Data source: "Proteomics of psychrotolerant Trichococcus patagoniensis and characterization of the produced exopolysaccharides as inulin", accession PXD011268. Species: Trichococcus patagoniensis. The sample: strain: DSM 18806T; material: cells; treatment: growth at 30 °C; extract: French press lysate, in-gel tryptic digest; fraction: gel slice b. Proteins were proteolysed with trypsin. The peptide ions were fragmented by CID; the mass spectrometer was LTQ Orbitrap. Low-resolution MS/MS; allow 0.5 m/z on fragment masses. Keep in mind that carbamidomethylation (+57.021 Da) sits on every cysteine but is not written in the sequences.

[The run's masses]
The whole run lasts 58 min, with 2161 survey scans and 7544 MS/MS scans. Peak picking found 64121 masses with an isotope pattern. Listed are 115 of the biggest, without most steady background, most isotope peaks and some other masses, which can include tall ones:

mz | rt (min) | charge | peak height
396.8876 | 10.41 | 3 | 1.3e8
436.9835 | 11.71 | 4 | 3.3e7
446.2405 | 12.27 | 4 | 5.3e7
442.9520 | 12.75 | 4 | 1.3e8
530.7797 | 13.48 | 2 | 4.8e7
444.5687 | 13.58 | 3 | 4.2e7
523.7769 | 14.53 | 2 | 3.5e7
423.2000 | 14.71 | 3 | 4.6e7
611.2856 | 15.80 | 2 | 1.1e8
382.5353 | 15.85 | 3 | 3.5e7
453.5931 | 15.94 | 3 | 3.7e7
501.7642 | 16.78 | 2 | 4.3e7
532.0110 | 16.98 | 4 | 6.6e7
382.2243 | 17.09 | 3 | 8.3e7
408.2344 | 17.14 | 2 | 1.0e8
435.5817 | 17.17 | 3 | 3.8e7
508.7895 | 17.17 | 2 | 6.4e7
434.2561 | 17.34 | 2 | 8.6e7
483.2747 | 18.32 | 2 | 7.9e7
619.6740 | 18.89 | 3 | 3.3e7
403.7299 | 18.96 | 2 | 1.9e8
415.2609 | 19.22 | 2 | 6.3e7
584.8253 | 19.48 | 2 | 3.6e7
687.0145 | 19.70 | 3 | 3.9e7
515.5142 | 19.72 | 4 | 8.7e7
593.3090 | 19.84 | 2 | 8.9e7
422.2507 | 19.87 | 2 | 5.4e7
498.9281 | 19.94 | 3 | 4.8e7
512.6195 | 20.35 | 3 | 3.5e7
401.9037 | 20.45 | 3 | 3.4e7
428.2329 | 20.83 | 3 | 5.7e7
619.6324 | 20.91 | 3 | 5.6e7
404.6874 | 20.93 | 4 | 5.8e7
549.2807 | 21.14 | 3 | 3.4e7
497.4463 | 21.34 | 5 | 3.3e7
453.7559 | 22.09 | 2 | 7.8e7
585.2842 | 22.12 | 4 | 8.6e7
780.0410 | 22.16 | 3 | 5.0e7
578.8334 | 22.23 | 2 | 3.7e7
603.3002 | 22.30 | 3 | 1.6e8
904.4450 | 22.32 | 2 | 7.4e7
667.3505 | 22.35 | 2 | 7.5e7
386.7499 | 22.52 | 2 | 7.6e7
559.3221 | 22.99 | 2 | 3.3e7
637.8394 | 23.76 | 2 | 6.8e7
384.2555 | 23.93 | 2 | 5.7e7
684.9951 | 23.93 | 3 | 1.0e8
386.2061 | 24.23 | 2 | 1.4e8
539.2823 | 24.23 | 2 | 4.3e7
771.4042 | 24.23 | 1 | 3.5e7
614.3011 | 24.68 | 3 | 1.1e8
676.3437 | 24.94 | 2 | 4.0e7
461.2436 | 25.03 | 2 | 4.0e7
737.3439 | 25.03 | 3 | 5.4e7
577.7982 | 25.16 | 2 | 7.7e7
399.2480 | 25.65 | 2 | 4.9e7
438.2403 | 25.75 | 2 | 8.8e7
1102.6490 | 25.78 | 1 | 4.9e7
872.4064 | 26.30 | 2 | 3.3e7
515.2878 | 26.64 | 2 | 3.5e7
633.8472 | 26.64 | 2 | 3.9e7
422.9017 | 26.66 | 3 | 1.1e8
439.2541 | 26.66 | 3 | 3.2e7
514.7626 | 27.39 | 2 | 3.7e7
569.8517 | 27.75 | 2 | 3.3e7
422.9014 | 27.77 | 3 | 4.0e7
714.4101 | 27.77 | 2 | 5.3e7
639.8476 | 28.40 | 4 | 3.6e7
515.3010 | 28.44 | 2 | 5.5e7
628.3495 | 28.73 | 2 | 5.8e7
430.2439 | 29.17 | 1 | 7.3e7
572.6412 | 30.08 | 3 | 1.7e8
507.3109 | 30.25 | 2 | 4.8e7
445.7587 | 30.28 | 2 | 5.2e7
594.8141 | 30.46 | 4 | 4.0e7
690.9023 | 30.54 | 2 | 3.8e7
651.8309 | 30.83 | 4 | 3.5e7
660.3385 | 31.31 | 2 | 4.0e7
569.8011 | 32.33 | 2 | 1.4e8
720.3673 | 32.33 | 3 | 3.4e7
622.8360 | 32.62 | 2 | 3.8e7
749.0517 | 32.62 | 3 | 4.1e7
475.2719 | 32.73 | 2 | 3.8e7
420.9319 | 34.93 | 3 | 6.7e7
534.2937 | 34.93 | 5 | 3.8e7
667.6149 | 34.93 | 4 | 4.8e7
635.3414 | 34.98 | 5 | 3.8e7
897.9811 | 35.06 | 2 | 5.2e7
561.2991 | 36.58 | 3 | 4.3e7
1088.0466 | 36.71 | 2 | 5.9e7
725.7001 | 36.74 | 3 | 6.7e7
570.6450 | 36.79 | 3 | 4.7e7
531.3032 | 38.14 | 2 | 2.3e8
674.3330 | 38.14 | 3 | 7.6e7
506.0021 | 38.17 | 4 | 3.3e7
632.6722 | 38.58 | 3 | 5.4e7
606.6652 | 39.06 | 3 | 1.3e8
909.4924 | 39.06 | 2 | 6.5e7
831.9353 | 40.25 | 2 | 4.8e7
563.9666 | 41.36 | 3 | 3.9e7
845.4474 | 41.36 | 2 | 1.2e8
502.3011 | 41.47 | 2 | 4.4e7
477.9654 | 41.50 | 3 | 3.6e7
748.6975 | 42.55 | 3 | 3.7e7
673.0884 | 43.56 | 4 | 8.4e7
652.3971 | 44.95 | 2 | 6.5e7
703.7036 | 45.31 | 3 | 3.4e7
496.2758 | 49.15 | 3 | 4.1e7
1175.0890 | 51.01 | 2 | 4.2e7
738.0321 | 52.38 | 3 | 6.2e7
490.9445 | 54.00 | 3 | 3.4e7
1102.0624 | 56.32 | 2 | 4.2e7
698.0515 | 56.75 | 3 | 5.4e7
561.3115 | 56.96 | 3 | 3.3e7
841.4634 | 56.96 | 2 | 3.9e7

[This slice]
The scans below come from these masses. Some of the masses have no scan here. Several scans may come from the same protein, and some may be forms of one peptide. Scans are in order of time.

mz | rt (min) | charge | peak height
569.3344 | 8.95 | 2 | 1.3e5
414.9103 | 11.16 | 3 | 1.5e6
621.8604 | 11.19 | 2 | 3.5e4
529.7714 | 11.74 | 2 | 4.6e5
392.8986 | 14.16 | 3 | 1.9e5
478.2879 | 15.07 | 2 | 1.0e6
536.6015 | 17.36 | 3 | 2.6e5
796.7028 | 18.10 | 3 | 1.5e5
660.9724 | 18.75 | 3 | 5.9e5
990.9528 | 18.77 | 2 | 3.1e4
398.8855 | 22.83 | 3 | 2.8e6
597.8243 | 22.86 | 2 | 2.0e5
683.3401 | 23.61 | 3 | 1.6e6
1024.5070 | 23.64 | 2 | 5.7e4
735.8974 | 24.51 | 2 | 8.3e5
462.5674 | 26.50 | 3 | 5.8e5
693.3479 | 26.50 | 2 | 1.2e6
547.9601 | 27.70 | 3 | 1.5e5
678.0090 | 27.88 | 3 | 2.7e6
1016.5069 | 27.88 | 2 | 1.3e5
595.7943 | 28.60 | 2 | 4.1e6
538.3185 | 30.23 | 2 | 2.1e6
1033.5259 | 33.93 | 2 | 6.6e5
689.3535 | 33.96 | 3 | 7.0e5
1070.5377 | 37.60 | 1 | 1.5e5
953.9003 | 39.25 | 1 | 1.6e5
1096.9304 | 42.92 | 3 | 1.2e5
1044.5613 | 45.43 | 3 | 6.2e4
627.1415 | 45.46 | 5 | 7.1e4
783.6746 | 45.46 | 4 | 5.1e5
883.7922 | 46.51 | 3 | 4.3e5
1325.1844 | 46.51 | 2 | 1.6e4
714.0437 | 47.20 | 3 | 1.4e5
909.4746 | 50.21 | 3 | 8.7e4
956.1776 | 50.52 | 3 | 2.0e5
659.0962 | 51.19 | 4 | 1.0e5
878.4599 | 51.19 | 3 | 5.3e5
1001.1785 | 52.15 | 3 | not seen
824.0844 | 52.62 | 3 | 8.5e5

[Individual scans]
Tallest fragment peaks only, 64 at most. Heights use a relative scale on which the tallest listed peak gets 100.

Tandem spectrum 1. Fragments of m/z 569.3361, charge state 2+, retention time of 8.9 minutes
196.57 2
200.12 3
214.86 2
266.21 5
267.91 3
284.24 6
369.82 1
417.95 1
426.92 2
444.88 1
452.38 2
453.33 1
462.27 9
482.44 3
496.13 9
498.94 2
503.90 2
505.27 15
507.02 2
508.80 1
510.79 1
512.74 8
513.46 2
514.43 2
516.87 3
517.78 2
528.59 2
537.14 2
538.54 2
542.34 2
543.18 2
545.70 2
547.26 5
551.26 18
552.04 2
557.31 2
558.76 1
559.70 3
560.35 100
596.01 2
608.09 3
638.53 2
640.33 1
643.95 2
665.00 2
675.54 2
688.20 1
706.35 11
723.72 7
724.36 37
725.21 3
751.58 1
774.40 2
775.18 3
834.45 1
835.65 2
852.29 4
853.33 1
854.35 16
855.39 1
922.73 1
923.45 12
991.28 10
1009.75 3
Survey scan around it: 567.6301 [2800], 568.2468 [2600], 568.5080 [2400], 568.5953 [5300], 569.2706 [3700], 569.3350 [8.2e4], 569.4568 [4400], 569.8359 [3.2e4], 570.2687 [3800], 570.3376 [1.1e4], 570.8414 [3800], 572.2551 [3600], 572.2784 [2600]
Suggested sequence: ITAKPITEHK
Assignment confidence: 0.99
Protein: Malate dehydrogenase (Oxaloacetate-decarboxylating) (C8U37_1296, A0A2T5I980)
Annotated peaks:
b2	214.86
b3-H2O	267.91
y2	284.24
y8(2+)	462.27
y4-H2O or b9(2+)	496.13
y9(2+)	512.74
p-H2O(2+)	560.35
y6-H2O	706.35
y6	724.36
y7	852.29
y7 13C	853.33
b8	854.35
b8 13C	855.39
y8	923.45
b9	991.28

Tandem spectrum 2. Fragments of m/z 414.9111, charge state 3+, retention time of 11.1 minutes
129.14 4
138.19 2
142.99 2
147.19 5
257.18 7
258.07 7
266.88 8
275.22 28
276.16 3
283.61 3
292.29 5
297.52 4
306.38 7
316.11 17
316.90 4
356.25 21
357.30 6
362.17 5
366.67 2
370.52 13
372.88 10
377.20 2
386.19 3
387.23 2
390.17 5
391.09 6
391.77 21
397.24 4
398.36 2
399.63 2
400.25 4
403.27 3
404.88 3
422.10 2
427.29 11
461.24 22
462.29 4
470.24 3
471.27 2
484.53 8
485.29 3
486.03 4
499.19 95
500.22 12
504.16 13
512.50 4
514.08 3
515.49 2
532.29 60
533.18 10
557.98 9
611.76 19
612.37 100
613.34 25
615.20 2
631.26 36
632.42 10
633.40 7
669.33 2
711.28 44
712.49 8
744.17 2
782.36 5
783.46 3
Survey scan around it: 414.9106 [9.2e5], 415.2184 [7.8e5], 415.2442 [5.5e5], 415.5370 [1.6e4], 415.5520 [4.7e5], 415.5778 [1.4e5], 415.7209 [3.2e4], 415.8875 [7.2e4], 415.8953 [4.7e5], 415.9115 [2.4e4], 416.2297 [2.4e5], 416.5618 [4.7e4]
Suggested sequence: RADGVIVAADKK
Assignment confidence: 0.99
Protein: PTS system D-fructose-specific IIA component (F1P-forming) (Frc family) /PTS system D-fructose-specific IIB component (F1P-forming) (Frc family) /PTS system D-fructose-specific IIC component (F1P-f... (C8U37_1321, A0A2T5I8B6)
Annotated peaks:
y1	147.19
y2-H2O	257.18
y5(2+)	266.88
y2	275.22
y6(2+)	316.11
b7(2+)	356.25
y7(2+)	372.88
y3	390.17
b8(2+)	391.77
b4	400.25
b9(2+)	427.29
y4	461.24
y4 13C	462.29
b5	499.19
b5 13C	500.22
y5	532.29
y5 13C	533.18
b6	612.37
b6 13C	613.34
y6	631.26
y6 13C	632.42
b7	711.28
b8	782.36
b8 13C	783.46

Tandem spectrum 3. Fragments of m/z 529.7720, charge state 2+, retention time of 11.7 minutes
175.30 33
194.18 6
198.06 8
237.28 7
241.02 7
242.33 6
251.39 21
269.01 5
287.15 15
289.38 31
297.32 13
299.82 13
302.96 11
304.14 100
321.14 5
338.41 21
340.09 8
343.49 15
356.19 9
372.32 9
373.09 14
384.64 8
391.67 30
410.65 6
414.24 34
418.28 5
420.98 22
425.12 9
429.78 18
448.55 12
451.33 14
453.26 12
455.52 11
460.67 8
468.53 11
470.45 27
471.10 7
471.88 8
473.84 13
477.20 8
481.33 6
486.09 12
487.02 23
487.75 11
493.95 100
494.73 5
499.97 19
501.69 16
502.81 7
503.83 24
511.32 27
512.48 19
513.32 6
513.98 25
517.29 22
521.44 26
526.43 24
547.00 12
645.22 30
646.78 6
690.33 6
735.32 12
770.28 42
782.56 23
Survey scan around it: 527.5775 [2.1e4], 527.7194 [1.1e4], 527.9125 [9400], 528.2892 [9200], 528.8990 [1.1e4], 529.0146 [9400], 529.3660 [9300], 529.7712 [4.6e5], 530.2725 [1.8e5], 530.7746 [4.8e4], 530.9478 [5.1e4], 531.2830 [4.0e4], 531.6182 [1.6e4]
Suggested sequence: YIHQIDNR
Assignment confidence: 0.85
Protein: Exodeoxyribonuclease 7 large subunit (xseA, A0A2T5IKH0)
Annotated peaks:
y1	175.30
y2	289.38
y6(2+)	391.67
b3	414.24
y7(2+)	448.55
y4	517.29
y5	645.22
b6	770.28
y6	782.56

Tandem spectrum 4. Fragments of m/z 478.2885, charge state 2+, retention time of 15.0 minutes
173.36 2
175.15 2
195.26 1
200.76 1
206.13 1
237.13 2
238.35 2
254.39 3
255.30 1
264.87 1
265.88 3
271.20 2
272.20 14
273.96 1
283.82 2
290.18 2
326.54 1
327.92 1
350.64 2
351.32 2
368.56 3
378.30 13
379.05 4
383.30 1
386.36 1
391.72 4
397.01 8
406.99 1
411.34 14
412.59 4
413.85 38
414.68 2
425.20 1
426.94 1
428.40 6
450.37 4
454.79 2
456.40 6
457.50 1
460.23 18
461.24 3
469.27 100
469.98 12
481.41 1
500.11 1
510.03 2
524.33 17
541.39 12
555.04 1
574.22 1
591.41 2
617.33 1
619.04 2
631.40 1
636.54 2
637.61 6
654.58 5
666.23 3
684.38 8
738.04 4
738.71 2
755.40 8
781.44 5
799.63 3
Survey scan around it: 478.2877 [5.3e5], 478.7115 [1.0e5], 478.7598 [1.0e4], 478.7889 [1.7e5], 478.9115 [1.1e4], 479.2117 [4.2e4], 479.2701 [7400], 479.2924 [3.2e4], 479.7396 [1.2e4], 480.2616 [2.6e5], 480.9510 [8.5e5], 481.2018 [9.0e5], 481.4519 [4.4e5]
Suggested sequence: EATLIRPR
Assignment confidence: 0.99
Protein: Citrate synthase (C8U37_101224, A0A2T5IRC6)
Annotated peaks:
y4(2+)	271.20
y2	272.20
y6(2+)	378.30
y3-NH3	411.34
y7(2+)	413.85
y3	428.40
p-H2O(2+)	469.27
y4-NH3	524.33
y4	541.39
y5	654.58
b6	684.38
b7	781.44

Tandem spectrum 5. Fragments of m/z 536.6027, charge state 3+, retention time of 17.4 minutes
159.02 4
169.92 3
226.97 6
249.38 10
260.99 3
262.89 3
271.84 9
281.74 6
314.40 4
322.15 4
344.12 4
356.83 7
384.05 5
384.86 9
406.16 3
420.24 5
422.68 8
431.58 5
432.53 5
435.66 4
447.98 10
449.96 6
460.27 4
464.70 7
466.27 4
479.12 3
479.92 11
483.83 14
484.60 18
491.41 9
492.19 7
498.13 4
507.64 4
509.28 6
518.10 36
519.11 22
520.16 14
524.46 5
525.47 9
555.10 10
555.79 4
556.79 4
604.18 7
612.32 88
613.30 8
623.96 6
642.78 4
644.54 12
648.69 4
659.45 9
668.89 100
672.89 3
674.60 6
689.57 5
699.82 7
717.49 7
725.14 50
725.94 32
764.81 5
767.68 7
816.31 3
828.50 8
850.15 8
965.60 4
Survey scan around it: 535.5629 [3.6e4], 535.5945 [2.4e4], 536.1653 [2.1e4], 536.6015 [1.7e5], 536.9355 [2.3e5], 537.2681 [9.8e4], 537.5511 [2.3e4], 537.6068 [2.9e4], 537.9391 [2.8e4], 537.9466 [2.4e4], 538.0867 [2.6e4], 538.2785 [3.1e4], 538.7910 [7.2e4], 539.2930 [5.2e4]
Suggested sequence: SALLNGSKGM[+15.9949]DEEIK
Assignment confidence: 0.99
Protein: Malate dehydrogenase (Oxaloacetate-decarboxylating) (C8U37_1296, A0A2T5I980)
Annotated peaks:
b2	159.02
b3	271.84
b4	384.86
y4	518.10
y10(2+)	555.10
y11(2+)	612.32
y12(2+)	668.89
b13(2+)	674.60
y13(2+)	725.14

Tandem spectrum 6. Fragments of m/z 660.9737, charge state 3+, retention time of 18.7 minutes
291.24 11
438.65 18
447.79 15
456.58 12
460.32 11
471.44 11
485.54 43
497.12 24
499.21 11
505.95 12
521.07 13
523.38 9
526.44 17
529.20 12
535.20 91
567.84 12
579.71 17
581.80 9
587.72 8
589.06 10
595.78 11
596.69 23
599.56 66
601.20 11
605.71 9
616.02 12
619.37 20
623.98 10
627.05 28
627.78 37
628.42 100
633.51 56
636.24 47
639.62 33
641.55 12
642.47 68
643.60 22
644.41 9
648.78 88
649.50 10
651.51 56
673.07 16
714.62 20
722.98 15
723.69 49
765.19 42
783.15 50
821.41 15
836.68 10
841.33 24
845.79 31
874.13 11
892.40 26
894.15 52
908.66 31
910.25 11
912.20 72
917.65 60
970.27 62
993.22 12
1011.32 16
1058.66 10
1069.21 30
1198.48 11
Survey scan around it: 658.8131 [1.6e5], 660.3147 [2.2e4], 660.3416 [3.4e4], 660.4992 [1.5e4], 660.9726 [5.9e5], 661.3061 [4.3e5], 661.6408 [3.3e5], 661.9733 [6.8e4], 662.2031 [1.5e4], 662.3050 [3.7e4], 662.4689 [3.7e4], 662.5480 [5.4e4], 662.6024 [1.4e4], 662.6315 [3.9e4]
Suggested sequence: LLHEYNAEVEM[+15.9949]TPM[+15.9949]GSK
Assignment confidence: 0.99
Protein: Peptide chain release factor 3 (prfC, A0A2T5IQZ9)
Annotated peaks:
y3	291.24
y8(2+)	456.58
b8(2+)	485.54
y9(2+)	505.95
y5 or b9(2+)	535.20
b10(2+)	599.56
y6	636.24
b11(2+)	673.07
b12(2+)	723.69
y7	783.15
b7	841.33
b14(2+)	845.79
b15(2+)	874.13
y8	912.20
b16(2+)	917.65
b8	970.27
y9	1011.32
b9	1069.21
b10	1198.48

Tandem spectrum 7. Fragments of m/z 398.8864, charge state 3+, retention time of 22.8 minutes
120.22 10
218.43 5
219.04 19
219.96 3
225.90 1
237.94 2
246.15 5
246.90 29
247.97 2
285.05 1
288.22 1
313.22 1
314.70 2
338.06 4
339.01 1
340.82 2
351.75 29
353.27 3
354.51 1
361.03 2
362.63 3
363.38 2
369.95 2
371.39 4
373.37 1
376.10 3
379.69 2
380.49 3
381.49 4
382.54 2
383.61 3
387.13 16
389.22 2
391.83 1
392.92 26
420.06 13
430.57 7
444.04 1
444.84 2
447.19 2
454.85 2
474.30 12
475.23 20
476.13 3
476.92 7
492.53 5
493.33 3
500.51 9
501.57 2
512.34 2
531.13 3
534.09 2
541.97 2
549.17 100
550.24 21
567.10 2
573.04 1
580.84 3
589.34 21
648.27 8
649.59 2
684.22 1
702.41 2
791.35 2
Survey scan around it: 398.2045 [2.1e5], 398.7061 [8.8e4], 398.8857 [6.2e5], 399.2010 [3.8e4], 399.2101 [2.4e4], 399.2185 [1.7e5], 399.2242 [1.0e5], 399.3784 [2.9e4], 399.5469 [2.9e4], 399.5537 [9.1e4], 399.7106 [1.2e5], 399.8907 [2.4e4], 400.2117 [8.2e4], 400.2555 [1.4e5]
Suggested sequence: QNLHPMSVLR
Assignment confidence: 0.99
Protein: Citrate synthase (C8U37_101224, A0A2T5IRC6)
Annotated peaks:
y6(2+)	351.75
y3	387.13
p-H2O(3+)	392.92
y7(2+)	420.06
y4	474.30
b4-H2O	475.23
y8(2+)	476.92

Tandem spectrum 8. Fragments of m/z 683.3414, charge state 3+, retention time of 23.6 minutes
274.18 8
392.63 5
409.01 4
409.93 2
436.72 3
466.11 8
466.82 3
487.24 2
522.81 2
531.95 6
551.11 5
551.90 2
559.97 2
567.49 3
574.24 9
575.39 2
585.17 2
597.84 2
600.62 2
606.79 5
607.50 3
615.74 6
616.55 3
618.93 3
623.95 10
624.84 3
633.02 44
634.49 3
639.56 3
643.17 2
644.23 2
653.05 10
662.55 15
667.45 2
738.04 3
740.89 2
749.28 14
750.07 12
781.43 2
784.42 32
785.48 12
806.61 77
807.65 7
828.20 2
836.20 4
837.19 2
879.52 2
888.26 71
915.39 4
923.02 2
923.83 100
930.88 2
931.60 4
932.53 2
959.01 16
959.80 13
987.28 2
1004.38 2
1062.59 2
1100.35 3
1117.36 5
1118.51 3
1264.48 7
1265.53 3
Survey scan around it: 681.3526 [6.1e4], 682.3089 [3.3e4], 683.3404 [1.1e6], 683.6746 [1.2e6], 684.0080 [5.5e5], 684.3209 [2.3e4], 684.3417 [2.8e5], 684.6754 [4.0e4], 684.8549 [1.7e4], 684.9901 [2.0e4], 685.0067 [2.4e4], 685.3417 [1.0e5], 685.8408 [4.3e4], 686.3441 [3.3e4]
Suggested sequence: MAAYNERPAIM[+15.9949]PISNPTR
Assignment confidence: 0.99
Protein: Malate dehydrogenase (Oxaloacetate-decarboxylating) (C8U37_1296, A0A2T5I980)
Annotated peaks:
b3	274.18
y7(2+)	392.63
y8(2+)	466.11
b5	551.11
y5	574.24
y5 13C	575.39
y11(2+)	606.79
b11-H2O(2+)	623.95
b11(2+)	633.02
b13(2+)	738.04
y13(2+)	749.28
y7	784.42
y7 13C	785.48
y14(2+)	806.61
b7	836.20
b7 13C	837.19
y15(2+)	888.26
y16(2+)	923.83
y17(2+)	959.01
b9	1004.38
b10	1117.36
b10 13C	1118.51
b11	1264.48
b11 13C	1265.53

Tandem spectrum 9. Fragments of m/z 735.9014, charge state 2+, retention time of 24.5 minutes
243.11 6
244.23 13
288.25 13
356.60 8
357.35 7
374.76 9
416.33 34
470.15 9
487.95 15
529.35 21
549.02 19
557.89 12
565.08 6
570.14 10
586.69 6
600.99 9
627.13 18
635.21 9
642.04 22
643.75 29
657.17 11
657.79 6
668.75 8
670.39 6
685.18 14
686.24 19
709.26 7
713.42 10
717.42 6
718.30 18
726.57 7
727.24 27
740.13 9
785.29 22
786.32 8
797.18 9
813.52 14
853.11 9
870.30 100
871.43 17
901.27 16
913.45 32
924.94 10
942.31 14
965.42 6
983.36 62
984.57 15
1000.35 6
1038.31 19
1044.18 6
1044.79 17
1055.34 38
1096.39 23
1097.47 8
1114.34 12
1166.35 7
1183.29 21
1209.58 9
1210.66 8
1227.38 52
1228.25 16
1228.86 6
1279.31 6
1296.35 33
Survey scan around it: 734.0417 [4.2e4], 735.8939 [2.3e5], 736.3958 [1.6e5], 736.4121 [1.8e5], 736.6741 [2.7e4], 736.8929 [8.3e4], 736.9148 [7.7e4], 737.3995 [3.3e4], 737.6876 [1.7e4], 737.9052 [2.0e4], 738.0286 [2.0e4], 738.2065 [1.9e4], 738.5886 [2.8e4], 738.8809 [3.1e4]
Suggested sequence: LANQMQQQIQLR
Assignment confidence: 0.99
Protein: Exodeoxyribonuclease 7 large subunit (xseA, A0A2T5IKH0)
Annotated peaks:
y2	288.25
y3	416.33
y4	529.35
y9(2+)	586.69
y10(2+)	643.75
y5	657.17
b6	686.24
y6	785.29
b7-NH3	797.18
y7	913.45
b8	942.31
b9-NH3	1038.31
b9	1055.34
b10-NH3	1166.35
b11	1296.35

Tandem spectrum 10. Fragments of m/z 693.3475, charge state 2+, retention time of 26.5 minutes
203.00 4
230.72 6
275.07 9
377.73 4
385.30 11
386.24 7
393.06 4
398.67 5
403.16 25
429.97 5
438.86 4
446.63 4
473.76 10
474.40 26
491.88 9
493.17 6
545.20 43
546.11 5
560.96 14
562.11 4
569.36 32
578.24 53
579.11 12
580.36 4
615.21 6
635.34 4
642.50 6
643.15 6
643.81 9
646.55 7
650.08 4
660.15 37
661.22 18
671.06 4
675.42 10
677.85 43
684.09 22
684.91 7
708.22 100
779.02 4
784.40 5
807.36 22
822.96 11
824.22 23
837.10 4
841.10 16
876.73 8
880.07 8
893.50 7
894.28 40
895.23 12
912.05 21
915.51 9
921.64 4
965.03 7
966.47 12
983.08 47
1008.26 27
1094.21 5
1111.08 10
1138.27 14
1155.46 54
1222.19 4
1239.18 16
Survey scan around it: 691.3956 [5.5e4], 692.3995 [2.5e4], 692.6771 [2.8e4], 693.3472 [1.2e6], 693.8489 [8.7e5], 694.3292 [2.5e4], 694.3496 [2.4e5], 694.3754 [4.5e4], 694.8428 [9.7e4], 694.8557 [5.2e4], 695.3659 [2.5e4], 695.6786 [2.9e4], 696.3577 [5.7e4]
Suggested sequence: VMFNSVYAAQQK
Assignment confidence: 0.99
Protein: Phospho-2-dehydro-3-deoxyheptonate aldolase (C8U37_11281, A0A2T5IJ43)
Annotated peaks:
a2	203.00
y2	275.07
y3	403.16
b4	491.88
y5	545.20
y5 13C	546.11
b5-H2O	560.96
y10-H2O(2+)	569.36
y10(2+)	578.24
y11(2+)	643.81
a6	650.08
b6-H2O	660.15
p-H2O(2+)	684.09
y6	708.22
y7	807.36
b7-NH3	824.22
b7	841.10
y8	894.28
b8	912.05
b9	983.08
y9	1008.26
b10-NH3	1094.21
y10	1155.46
b11	1239.18

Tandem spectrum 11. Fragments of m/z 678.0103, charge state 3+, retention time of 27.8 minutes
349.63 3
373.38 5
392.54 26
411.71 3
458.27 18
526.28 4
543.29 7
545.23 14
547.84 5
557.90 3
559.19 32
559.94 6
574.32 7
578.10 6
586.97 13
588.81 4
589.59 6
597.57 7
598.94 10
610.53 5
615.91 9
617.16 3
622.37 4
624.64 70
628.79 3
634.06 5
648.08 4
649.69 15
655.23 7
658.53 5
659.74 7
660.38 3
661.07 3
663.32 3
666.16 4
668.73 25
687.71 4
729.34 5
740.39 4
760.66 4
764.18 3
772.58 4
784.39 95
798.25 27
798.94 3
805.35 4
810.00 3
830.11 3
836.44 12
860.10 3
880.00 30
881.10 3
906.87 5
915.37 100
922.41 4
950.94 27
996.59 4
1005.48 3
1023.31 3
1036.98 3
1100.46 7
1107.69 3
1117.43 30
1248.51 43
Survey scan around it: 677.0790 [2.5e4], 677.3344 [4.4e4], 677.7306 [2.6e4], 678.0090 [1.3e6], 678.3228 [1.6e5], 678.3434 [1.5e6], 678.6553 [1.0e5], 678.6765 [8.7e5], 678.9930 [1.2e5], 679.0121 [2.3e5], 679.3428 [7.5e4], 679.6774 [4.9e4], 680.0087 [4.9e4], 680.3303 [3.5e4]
Against scan 8, this peptide measures about 15.99 Da lighter. Shared peaks include scan 8's b7, b10, y5, y7 and y7(2+). Shifted by that mass, divided by the ion's charge: scan 8's b11 to 1248.51, b11(2+) to 624.64, y11(2+) to 598.94, y14(2+) to 798.25, y15(2+) to 880.00.
Suggested sequence: MAAYNERPAIMPISNPTR
Assignment confidence: 0.99
Protein: Malate dehydrogenase (Oxaloacetate-decarboxylating) (C8U37_1296, A0A2T5I980)
Annotated peaks:
y7(2+)	392.54
y8(2+) or b8-H2O(2+)	458.27
b10(2+)	559.19
y5	574.32
y15(3+)	586.97
y11(2+)	598.94
b11-H2O(2+)	615.91
b11(2+)	624.64
y7	784.39
y14(2+)	798.25
b7	836.44
y15(2+)	880.00
y8 or y16(2+)	915.37
y17(2+)	950.94
b10	1117.43
b11	1248.51

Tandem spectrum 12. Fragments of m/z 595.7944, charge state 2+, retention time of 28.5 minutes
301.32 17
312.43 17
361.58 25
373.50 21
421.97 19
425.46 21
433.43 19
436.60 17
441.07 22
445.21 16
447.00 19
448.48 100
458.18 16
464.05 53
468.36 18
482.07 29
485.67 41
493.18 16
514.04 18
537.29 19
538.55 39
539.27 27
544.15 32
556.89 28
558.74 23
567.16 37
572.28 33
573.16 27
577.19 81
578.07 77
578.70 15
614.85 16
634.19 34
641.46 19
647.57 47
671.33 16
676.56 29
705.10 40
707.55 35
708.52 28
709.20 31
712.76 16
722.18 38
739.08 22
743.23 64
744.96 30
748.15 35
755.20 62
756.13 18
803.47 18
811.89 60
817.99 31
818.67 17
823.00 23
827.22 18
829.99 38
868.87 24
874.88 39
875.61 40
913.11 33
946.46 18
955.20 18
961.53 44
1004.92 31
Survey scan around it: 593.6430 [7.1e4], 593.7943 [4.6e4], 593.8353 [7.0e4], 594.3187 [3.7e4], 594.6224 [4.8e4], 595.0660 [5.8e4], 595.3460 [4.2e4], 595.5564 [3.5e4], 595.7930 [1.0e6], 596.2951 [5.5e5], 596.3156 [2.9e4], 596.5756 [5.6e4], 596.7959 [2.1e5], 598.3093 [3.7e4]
Suggested sequence: ASDVIAWSEGR
Assignment confidence: 0.98
Protein: Malate dehydrogenase (Oxaloacetate-decarboxylating) (C8U37_1296, A0A2T5I980)
Annotated peaks:
b6-H2O	539.27
y5	634.19
y6	705.10
b7	743.23

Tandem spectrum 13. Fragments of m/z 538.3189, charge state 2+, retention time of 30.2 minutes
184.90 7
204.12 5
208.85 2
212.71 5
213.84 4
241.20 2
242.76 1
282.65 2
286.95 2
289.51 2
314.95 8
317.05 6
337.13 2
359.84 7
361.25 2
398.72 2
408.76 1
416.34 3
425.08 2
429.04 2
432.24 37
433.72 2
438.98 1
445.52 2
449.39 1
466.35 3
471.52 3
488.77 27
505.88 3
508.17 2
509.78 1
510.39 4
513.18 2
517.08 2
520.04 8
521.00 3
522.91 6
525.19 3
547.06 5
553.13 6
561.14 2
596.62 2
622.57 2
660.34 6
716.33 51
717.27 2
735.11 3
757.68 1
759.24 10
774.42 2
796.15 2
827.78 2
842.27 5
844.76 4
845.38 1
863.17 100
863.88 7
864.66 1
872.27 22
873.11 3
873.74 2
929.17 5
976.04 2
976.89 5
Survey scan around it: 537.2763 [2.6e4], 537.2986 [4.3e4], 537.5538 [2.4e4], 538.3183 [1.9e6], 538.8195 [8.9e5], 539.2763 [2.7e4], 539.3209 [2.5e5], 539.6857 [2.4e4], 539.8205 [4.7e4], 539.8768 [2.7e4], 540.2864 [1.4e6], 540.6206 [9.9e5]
Suggested sequence: VLFYHVIGK
Assignment confidence: 0.99
Protein: Malate dehydrogenase (Oxaloacetate-decarboxylating) (C8U37_1296, A0A2T5I980)
Annotated peaks:
a2	184.90
y2	204.12
y3	317.05
y7(2+)	432.24
y8(2+)	488.77
b4	522.91
y5	553.13
b5	660.34
y6	716.33
y6 13C	717.27
b6	759.24
y7	863.17
b7	872.27
b7 13C	873.11
b8	929.17

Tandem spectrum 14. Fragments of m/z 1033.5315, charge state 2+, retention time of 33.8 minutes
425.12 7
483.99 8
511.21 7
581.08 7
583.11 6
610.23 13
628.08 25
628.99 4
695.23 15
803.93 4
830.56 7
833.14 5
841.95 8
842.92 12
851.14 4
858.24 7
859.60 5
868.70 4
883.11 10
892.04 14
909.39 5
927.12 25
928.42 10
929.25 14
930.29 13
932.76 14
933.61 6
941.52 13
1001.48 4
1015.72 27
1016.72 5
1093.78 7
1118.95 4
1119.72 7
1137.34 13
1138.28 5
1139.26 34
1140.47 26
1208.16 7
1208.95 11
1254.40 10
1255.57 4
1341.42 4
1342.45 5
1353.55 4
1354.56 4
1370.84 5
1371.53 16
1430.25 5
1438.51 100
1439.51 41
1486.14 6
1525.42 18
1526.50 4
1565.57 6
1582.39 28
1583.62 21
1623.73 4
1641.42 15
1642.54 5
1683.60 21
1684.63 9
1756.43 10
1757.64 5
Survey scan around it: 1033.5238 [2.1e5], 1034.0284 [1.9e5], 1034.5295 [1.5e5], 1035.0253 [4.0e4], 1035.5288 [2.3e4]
Suggested sequence: ALVVTGSPSDPIAYNGVDYK
Assignment confidence: 0.99
Protein: Malate dehydrogenase (Oxaloacetate-decarboxylating) (C8U37_1296, A0A2T5I980)
Annotated peaks:
y3	425.12
b5	483.99
y5	581.08
b7-H2O	610.23
b7	628.08
b7 13C	628.99
y6	695.23
y7	858.24
y17(2+)	892.04
b10-H2O	909.39
b10	927.12
y8	929.25
y18(2+)	941.52
b12	1137.34
b12 13C	1138.28
y10	1139.26
y11	1254.40
y11 13C	1255.57
y12	1341.42
b14-H2O	1353.55
b14-H2O 13C	1354.56
b14	1371.53
y13	1438.51
y13 13C	1439.51
y14	1525.42
y14 13C	1526.50
y15-NH3	1565.57
y15	1582.39
b17-H2O	1623.73
b17	1641.42
b17 13C	1642.54
y16	1683.60
y16 13C	1684.63
b18	1756.43

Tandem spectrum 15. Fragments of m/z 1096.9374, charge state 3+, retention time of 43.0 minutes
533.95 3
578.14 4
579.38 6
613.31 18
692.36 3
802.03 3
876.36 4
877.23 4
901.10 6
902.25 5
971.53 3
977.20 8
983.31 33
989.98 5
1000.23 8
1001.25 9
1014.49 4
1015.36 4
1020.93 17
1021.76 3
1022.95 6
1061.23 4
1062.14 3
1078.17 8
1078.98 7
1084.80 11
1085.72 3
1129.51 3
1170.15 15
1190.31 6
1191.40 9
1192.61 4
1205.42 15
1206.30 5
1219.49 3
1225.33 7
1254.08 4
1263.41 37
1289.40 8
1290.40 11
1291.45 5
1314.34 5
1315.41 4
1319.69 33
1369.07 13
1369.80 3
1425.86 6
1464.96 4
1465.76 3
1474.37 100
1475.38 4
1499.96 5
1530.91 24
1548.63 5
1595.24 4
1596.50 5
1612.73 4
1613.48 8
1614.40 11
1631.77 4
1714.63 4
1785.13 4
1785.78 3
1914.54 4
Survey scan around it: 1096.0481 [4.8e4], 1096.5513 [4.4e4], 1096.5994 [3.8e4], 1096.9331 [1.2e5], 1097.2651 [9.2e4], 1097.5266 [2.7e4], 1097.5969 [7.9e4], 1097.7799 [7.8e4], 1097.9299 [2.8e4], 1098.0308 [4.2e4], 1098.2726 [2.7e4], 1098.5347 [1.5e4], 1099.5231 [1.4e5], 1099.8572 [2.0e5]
Suggested sequence: QVLPIVIDAGTNNEQLLEDPLYLGNKHKR selected as M+1
Assignment confidence: 0.80
Also possible: Q[+0.9840]VLPIVIDAGTNNEQLLEDPLYLGNKHKR (prob. 0.10)
Protein: Malate dehydrogenase (Oxaloacetate-decarboxylating) (C8U37_1296, A0A2T5I980)
Annotated peaks under the best match:
y10(2+)	613.31
b17-H2O(2+)	901.10
y26(3+)	983.31
y27(3+)	1020.93
y20(2+)	1170.15
y21(2+)	1205.42
y22(2+)	1263.41
y23(2+)	1319.69
y24(2+)	1369.07
y25(2+)	1425.86
b14	1464.96
b14 13C	1465.76
y26(2+)	1474.37
y27(2+)	1530.91

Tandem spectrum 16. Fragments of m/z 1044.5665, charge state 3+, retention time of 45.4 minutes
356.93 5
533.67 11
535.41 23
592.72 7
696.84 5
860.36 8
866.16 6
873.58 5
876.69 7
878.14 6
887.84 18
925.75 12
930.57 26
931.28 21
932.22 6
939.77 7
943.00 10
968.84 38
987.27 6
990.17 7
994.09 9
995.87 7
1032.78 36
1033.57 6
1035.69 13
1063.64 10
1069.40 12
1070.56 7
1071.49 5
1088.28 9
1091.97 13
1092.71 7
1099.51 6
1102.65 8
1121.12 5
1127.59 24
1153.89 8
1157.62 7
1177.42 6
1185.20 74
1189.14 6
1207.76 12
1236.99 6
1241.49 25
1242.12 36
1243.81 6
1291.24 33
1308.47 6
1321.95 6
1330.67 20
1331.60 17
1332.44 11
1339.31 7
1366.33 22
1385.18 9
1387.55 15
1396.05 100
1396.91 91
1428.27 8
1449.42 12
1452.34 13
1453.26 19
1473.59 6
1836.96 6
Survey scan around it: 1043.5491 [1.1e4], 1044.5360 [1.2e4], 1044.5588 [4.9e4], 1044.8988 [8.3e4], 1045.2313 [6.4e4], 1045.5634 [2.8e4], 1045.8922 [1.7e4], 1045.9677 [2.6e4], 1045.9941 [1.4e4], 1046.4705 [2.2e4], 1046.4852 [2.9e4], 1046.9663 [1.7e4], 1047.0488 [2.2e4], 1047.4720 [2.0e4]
Suggested sequence: QVLPIVIDAGTNNEQLLEDPLYLGNKHK
Assignment confidence: 0.90
Protein: Malate dehydrogenase (Oxaloacetate-decarboxylating) (C8U37_1296, A0A2T5I980)
Annotated peaks:
y9(2+)	535.41
y25(3+)	931.28
y26(3+)	968.84
y18(2+)	1063.64
y9	1069.40
y9 13C	1070.56
y19(2+)	1091.97
y20(2+)	1127.59
y21(2+)	1185.20
y22(2+)	1242.12
y23(2+)	1291.24
y25-H2O(2+) or y25-NH3(2+)	1387.55
y25(2+)	1396.05
y26(2+)	1453.26

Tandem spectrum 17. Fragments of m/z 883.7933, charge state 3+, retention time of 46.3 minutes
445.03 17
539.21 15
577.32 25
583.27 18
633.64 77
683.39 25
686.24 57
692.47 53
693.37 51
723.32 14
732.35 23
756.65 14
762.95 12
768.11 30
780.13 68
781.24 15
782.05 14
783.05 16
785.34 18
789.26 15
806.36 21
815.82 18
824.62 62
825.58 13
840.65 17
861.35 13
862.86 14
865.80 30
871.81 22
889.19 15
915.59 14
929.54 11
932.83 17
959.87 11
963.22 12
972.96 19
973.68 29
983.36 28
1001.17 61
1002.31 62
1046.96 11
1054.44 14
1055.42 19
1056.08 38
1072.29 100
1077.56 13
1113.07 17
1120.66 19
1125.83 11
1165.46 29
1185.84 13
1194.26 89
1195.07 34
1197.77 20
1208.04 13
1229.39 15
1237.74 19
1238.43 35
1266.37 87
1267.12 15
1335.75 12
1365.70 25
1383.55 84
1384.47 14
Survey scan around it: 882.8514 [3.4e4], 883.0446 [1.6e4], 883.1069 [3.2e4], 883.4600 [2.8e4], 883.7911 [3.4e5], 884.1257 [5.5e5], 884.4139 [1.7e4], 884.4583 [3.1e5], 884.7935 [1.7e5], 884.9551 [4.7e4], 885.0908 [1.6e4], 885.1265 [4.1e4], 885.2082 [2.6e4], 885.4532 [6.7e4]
Suggested sequence: HVTELLPVIYTPTIADTVM[+15.9949]NYSR
Assignment confidence: 0.99
Protein: Malate dehydrogenase (Oxaloacetate-decarboxylating) (C8U37_1296, A0A2T5I980)
Annotated peaks:
b8(2+)	445.03
y4	539.21
b10(2+)	583.27
b11(2+)	633.64
y5	686.24
y12(2+)	692.47
y6	785.34
b14(2+)	789.26
y14(2+) or b15(2+)	824.62
a8	861.35
b8	889.19
b17(2+)	932.83
y8	1001.17
b9	1002.31
b19-H2O(2+)	1046.96
b19(2+)	1056.08
y9	1072.29
b20(2+)	1113.07
b10	1165.46
b21(2+)	1194.26
b22(2+)	1238.43
b11	1266.37
y12	1383.55
y12 13C	1384.47

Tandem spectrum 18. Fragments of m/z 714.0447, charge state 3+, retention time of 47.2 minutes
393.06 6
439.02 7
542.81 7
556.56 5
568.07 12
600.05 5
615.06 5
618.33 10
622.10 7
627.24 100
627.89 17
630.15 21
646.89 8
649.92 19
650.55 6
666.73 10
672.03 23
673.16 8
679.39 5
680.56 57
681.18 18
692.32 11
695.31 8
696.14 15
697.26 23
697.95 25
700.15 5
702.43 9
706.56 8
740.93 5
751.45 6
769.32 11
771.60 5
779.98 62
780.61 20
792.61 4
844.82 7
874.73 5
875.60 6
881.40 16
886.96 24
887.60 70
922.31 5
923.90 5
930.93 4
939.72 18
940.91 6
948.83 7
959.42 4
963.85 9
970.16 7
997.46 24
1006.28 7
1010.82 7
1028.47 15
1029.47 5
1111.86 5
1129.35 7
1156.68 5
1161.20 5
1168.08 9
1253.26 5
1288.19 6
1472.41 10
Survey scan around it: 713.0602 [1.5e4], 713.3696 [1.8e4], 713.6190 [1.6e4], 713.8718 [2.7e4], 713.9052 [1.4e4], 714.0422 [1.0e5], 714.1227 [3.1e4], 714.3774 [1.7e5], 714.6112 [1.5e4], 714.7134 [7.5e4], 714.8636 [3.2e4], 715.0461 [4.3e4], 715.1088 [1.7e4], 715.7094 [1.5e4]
Suggested sequence: KGLQFEALPQFTPELFM[+15.9949]K
Assignment confidence: 0.90
Protein: Peptide chain release factor 3 (prfC, A0A2T5IQZ9)
Annotated peaks:
y10-H2O(2+)	618.33
y10(2+)	627.24
b11(2+)	630.15
b12-H2O(2+)	672.03
b12(2+)	680.56
y6	779.98
y7	881.40
b8	887.60
b16(2+)	923.90
b17(2+) or y17-H2O(2+)	997.46
y8	1028.47
y8 13C	1029.47
y9	1156.68

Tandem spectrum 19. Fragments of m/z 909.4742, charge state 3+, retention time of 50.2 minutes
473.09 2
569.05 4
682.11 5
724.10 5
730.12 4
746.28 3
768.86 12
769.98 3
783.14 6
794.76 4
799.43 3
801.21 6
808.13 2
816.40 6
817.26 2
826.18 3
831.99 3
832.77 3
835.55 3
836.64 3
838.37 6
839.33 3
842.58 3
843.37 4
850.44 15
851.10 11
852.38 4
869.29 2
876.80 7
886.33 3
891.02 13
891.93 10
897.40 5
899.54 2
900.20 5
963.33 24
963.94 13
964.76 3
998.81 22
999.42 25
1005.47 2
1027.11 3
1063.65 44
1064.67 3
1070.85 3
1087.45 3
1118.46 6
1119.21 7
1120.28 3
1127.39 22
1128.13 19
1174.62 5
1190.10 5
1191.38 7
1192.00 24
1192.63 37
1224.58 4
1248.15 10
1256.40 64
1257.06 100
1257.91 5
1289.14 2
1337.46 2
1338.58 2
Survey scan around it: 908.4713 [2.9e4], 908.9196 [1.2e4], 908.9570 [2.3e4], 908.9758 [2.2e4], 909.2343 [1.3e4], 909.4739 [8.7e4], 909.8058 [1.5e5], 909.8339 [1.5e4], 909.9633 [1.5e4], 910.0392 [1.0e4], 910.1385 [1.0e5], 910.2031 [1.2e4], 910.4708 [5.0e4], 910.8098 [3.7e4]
Suggested sequence: TLEEQEAIIYAQLGQLSDAYSKQK
Assignment confidence: 0.99
Protein: Malate dehydrogenase (Oxaloacetate-decarboxylating) (C8U37_1296, A0A2T5I980)
Annotated peaks:
y14(2+)	768.86
y15(2+)	850.44
b8-NH3	897.40
y17(2+)	963.33
y18(2+)	998.81
y19(2+)	1063.65
y20(2+)	1127.39
y21(2+)	1192.00
y11	1224.58
y22(2+)	1257.06

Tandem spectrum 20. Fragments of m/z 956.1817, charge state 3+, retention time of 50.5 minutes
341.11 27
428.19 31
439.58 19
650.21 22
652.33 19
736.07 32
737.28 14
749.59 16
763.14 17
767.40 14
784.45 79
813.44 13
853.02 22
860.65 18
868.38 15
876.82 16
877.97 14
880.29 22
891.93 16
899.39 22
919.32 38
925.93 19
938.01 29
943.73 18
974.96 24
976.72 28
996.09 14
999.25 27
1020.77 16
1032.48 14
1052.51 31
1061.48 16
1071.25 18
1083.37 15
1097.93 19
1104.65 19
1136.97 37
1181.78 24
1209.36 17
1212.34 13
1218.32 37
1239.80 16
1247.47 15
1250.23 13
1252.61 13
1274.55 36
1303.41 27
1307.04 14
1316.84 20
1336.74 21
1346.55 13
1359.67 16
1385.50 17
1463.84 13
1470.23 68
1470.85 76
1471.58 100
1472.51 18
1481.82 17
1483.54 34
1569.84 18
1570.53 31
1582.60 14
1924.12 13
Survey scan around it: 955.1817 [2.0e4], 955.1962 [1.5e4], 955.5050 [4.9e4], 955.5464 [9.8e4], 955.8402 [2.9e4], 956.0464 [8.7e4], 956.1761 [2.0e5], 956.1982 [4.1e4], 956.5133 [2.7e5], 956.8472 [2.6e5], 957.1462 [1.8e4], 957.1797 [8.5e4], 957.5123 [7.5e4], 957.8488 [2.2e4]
Suggested sequence: QVLPIVIDAGTNNEQLLEDPLYLGNK
Assignment confidence: 0.60
Protein: Malate dehydrogenase (Oxaloacetate-decarboxylating) (C8U37_1296, A0A2T5I980), if the peptide is right
Annotated peaks:
b3	341.11
b6	650.21
y15(2+)	880.29
y8	919.32
b18(2+)	974.96
b19(2+)	1032.48
y19(2+)	1052.51
b21(2+)	1136.97
b22(2+)	1218.32
y11	1274.55
b24(2+)	1303.41

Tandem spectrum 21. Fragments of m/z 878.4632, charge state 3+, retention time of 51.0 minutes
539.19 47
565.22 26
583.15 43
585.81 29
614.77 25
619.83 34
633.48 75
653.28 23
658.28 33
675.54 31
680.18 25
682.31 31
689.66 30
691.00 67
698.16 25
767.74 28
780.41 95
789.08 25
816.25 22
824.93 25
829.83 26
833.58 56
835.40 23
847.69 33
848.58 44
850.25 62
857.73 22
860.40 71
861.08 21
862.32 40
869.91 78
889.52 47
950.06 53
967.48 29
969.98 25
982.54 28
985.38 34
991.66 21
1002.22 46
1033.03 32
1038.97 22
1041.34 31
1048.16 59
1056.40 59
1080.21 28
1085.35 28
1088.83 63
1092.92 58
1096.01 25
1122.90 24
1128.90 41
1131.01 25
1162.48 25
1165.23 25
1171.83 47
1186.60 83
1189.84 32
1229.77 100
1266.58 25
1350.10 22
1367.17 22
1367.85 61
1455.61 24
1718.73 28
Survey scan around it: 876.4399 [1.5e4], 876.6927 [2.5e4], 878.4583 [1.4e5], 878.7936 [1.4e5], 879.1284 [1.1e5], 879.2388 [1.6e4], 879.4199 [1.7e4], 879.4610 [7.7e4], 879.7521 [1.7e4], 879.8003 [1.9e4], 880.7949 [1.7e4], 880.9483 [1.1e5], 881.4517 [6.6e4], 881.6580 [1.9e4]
Against scan 17, the neutral mass is about 15.99 Da lighter. The peaks in common include scan 17's b8, b11 and y4. Shifted by that mass, divided by the ion's charge: scan 17's b19(2+) to 1048.16, b21(2+) to 1186.60, y8 to 985.38, y9 to 1056.40.
Suggested sequence: HVTELLPVIYTPTIADTVMNYSR
Assignment confidence: 0.99
Protein: Malate dehydrogenase (Oxaloacetate-decarboxylating) (C8U37_1296, A0A2T5I980)
Annotated peaks:
y4	539.19
y5-NH3	653.28
b12(2+)	682.31
b14-H2O(2+)	780.41
y14(2+) or b15-H2O(2+)	816.25
b15(2+)	824.93
b8	889.52
b18(2+)	982.54
y8	985.38
b19-H2O(2+)	1038.97
b19(2+)	1048.16
y9	1056.40
b20-H2O(2+)	1096.01
b21(2+)	1186.60
b11	1266.58

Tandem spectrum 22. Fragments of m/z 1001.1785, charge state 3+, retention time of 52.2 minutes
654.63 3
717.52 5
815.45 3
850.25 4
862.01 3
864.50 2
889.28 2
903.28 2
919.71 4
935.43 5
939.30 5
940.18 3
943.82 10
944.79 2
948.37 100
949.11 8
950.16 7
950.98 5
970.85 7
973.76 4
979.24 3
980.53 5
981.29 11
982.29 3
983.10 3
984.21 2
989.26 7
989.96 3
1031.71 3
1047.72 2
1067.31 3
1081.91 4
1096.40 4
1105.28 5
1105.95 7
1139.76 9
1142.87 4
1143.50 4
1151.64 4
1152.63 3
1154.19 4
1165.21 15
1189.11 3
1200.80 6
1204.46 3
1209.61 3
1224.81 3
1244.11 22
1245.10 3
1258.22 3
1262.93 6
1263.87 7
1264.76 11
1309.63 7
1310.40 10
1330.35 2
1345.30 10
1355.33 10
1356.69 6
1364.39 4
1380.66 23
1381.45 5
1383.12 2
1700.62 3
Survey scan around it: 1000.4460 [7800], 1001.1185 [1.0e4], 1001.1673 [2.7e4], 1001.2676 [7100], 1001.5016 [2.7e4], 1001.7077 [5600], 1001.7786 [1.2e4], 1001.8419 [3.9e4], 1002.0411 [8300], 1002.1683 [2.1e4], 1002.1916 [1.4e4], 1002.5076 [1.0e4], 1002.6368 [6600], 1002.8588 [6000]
Suggested sequence: QIAAMSAPVISSVGHETDTTLADFVADVR
Assignment confidence: 0.90
Protein: Exodeoxyribonuclease 7 large subunit (xseA, A0A2T5IKH0)
Annotated peaks:
b19(2+)	948.37
b23-H2O(2+) or b12-NH3	1139.76
y22(2+)	1165.21
y23(2+)	1200.80
y24(2+)	1244.11
y25(2+)	1309.63
y26(2+)	1345.30
y27(2+)	1380.66

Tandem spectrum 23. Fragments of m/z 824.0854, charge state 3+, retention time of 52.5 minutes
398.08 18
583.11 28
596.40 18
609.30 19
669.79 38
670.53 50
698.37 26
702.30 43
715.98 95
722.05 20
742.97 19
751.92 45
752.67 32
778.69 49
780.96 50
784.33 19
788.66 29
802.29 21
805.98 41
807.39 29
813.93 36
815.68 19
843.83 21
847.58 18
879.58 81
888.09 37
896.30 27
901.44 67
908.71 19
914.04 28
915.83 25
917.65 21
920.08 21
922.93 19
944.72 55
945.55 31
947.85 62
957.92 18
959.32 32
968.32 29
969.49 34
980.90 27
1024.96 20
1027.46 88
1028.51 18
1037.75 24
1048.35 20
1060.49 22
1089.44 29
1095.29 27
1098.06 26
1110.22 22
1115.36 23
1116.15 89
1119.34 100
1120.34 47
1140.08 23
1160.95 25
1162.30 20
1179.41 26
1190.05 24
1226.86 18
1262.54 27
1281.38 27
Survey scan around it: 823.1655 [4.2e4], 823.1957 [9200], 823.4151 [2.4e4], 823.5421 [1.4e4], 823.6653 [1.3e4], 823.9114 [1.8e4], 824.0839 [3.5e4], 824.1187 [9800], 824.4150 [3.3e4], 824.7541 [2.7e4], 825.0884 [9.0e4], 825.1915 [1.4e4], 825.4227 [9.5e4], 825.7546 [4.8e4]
Suggested sequence: TLEEQEAIIYAQLGQLSDAYSK
Assignment confidence: 0.60
Protein: Malate dehydrogenase (Oxaloacetate-decarboxylating) (C8U37_1296, A0A2T5I980), if the peptide is right
Annotated peaks:
y5	583.11
y6	670.53
b13-H2O(2+)	742.97
b13(2+)	751.92
y14(2+)	778.69
b7-NH3	784.33
b8-H2O	896.30
b16(2+)	901.44
b17(2+)	944.72
y9	968.32
b9	1027.46
b9 13C	1028.51
b19(2+)	1037.75
b20-H2O(2+)	1110.22
b20(2+)	1119.34

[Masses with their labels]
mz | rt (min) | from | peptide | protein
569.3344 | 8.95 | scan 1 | ITAKPITEHK | Malate dehydrogenase (Oxaloacetate-decarboxylating) (A0A2T5I980)
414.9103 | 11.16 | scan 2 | RADGVIVAADKK | PTS system D-fructose-specific IIA component (F1P-forming) (Frc family) /PTS system D-fructose-specific IIB component (F1P-forming) (Frc family) /PTS system D-fructose-specific IIC component (F1P-f... (A0A2T5I8B6)
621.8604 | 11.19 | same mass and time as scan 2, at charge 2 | RADGVIVAADKK | PTS system D-fructose-specific IIA component (F1P-forming) (Frc family) /PTS system D-fructose-specific IIB component (F1P-forming) (Frc family) /PTS system D-fructose-specific IIC component (F1P-f... (A0A2T5I8B6)
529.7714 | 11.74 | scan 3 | YIHQIDNR | xseA
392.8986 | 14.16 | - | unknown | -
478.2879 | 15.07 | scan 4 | EATLIRPR | Citrate synthase (A0A2T5IRC6)
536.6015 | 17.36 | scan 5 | SALLNGSKGM[+15.9949]DEEIK | Malate dehydrogenase (Oxaloacetate-decarboxylating) (A0A2T5I980)
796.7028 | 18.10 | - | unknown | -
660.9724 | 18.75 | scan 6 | LLHEYNAEVEM[+15.9949]TPM[+15.9949]GSK | prfC
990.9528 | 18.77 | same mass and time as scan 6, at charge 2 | LLHEYNAEVEM[+15.9949]TPM[+15.9949]GSK | prfC
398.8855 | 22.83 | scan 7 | QNLHPMSVLR | Citrate synthase (A0A2T5IRC6)
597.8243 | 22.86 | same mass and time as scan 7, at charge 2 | QNLHPMSVLR | Citrate synthase (A0A2T5IRC6)
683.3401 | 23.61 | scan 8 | MAAYNERPAIM[+15.9949]PISNPTR | Malate dehydrogenase (Oxaloacetate-decarboxylating) (A0A2T5I980)
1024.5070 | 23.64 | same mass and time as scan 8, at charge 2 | MAAYNERPAIM[+15.9949]PISNPTR | Malate dehydrogenase (Oxaloacetate-decarboxylating) (A0A2T5I980)
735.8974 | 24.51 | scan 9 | LANQMQQQIQLR | xseA
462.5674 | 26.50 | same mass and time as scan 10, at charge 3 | VMFNSVYAAQQK | Phospho-2-dehydro-3-deoxyheptonate aldolase (A0A2T5IJ43)
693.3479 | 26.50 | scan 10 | VMFNSVYAAQQK | Phospho-2-dehydro-3-deoxyheptonate aldolase (A0A2T5IJ43)
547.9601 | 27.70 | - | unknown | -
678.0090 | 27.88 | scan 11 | MAAYNERPAIMPISNPTR | Malate dehydrogenase (Oxaloacetate-decarboxylating) (A0A2T5I980)
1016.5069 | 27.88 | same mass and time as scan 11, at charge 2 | MAAYNERPAIMPISNPTR | Malate dehydrogenase (Oxaloacetate-decarboxylating) (A0A2T5I980)
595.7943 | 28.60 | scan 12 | ASDVIAWSEGR | Malate dehydrogenase (Oxaloacetate-decarboxylating) (A0A2T5I980)
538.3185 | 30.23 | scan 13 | VLFYHVIGK | Malate dehydrogenase (Oxaloacetate-decarboxylating) (A0A2T5I980)
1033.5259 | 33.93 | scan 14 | ALVVTGSPSDPIAYNGVDYK | Malate dehydrogenase (Oxaloacetate-decarboxylating) (A0A2T5I980)
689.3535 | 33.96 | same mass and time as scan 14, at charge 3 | ALVVTGSPSDPIAYNGVDYK | Malate dehydrogenase (Oxaloacetate-decarboxylating) (A0A2T5I980)
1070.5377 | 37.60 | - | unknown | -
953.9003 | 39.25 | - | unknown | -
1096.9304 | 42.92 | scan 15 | QVLPIVIDAGTNNEQLLEDPLYLGNKHKR selected as M+1 (uncertain) | Malate dehydrogenase (Oxaloacetate-decarboxylating) (A0A2T5I980)
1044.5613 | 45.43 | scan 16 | QVLPIVIDAGTNNEQLLEDPLYLGNKHK | Malate dehydrogenase (Oxaloacetate-decarboxylating) (A0A2T5I980)
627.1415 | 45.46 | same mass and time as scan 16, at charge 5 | QVLPIVIDAGTNNEQLLEDPLYLGNKHK | Malate dehydrogenase (Oxaloacetate-decarboxylating) (A0A2T5I980)
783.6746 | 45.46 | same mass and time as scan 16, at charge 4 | QVLPIVIDAGTNNEQLLEDPLYLGNKHK | Malate dehydrogenase (Oxaloacetate-decarboxylating) (A0A2T5I980)
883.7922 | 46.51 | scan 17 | HVTELLPVIYTPTIADTVM[+15.9949]NYSR | Malate dehydrogenase (Oxaloacetate-decarboxylating) (A0A2T5I980)
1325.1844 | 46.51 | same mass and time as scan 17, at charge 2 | HVTELLPVIYTPTIADTVM[+15.9949]NYSR | Malate dehydrogenase (Oxaloacetate-decarboxylating) (A0A2T5I980)
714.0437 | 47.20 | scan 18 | KGLQFEALPQFTPELFM[+15.9949]K | prfC
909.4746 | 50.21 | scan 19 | TLEEQEAIIYAQLGQLSDAYSKQK | Malate dehydrogenase (Oxaloacetate-decarboxylating) (A0A2T5I980)
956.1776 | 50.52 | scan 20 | QVLPIVIDAGTNNEQLLEDPLYLGNK (uncertain) | Malate dehydrogenase (Oxaloacetate-decarboxylating) (A0A2T5I980), if the peptide is right
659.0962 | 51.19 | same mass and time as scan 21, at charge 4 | HVTELLPVIYTPTIADTVMNYSR | Malate dehydrogenase (Oxaloacetate-decarboxylating) (A0A2T5I980)
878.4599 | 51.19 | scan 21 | HVTELLPVIYTPTIADTVMNYSR | Malate dehydrogenase (Oxaloacetate-decarboxylating) (A0A2T5I980)
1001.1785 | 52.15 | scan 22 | QIAAMSAPVISSVGHETDTTLADFVADVR | xseA
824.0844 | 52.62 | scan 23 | TLEEQEAIIYAQLGQLSDAYSK (uncertain) | Malate dehydrogenase (Oxaloacetate-decarboxylating) (A0A2T5I980), if the peptide is right

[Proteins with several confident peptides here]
- Scans 1, 5, 8, 11, 12, 13, 14, 15, 16, 17, 19 and 21: 10 peptides of Malate dehydrogenase (Oxaloacetate-decarboxylating) (C8U37_1296, A0A2T5I980). These scans cover residues 41-64, 75-106, 127-141, 182-210, 281-290, 392-409 and 415-445 of its 543 residues. Scans 20 and 23 may belong here too.
- Scans 3, 9 and 22: 3 peptides of Exodeoxyribonuclease 7 large subunit (xseA, A0A2T5IKH0). These scans cover residues 220-248, 269-276 and 322-333 of its 444 residues.
- Scans 4 and 7: 2 peptides of Citrate synthase (C8U37_101224, A0A2T5IRC6). These scans cover residues 87-96 and 350-357 of its 382 residues.
- Scans 6 and 18: 2 peptides of Peptide chain release factor 3 (prfC, A0A2T5IQZ9). These scans cover residues 384-401 and 454-470 of its 525 residues.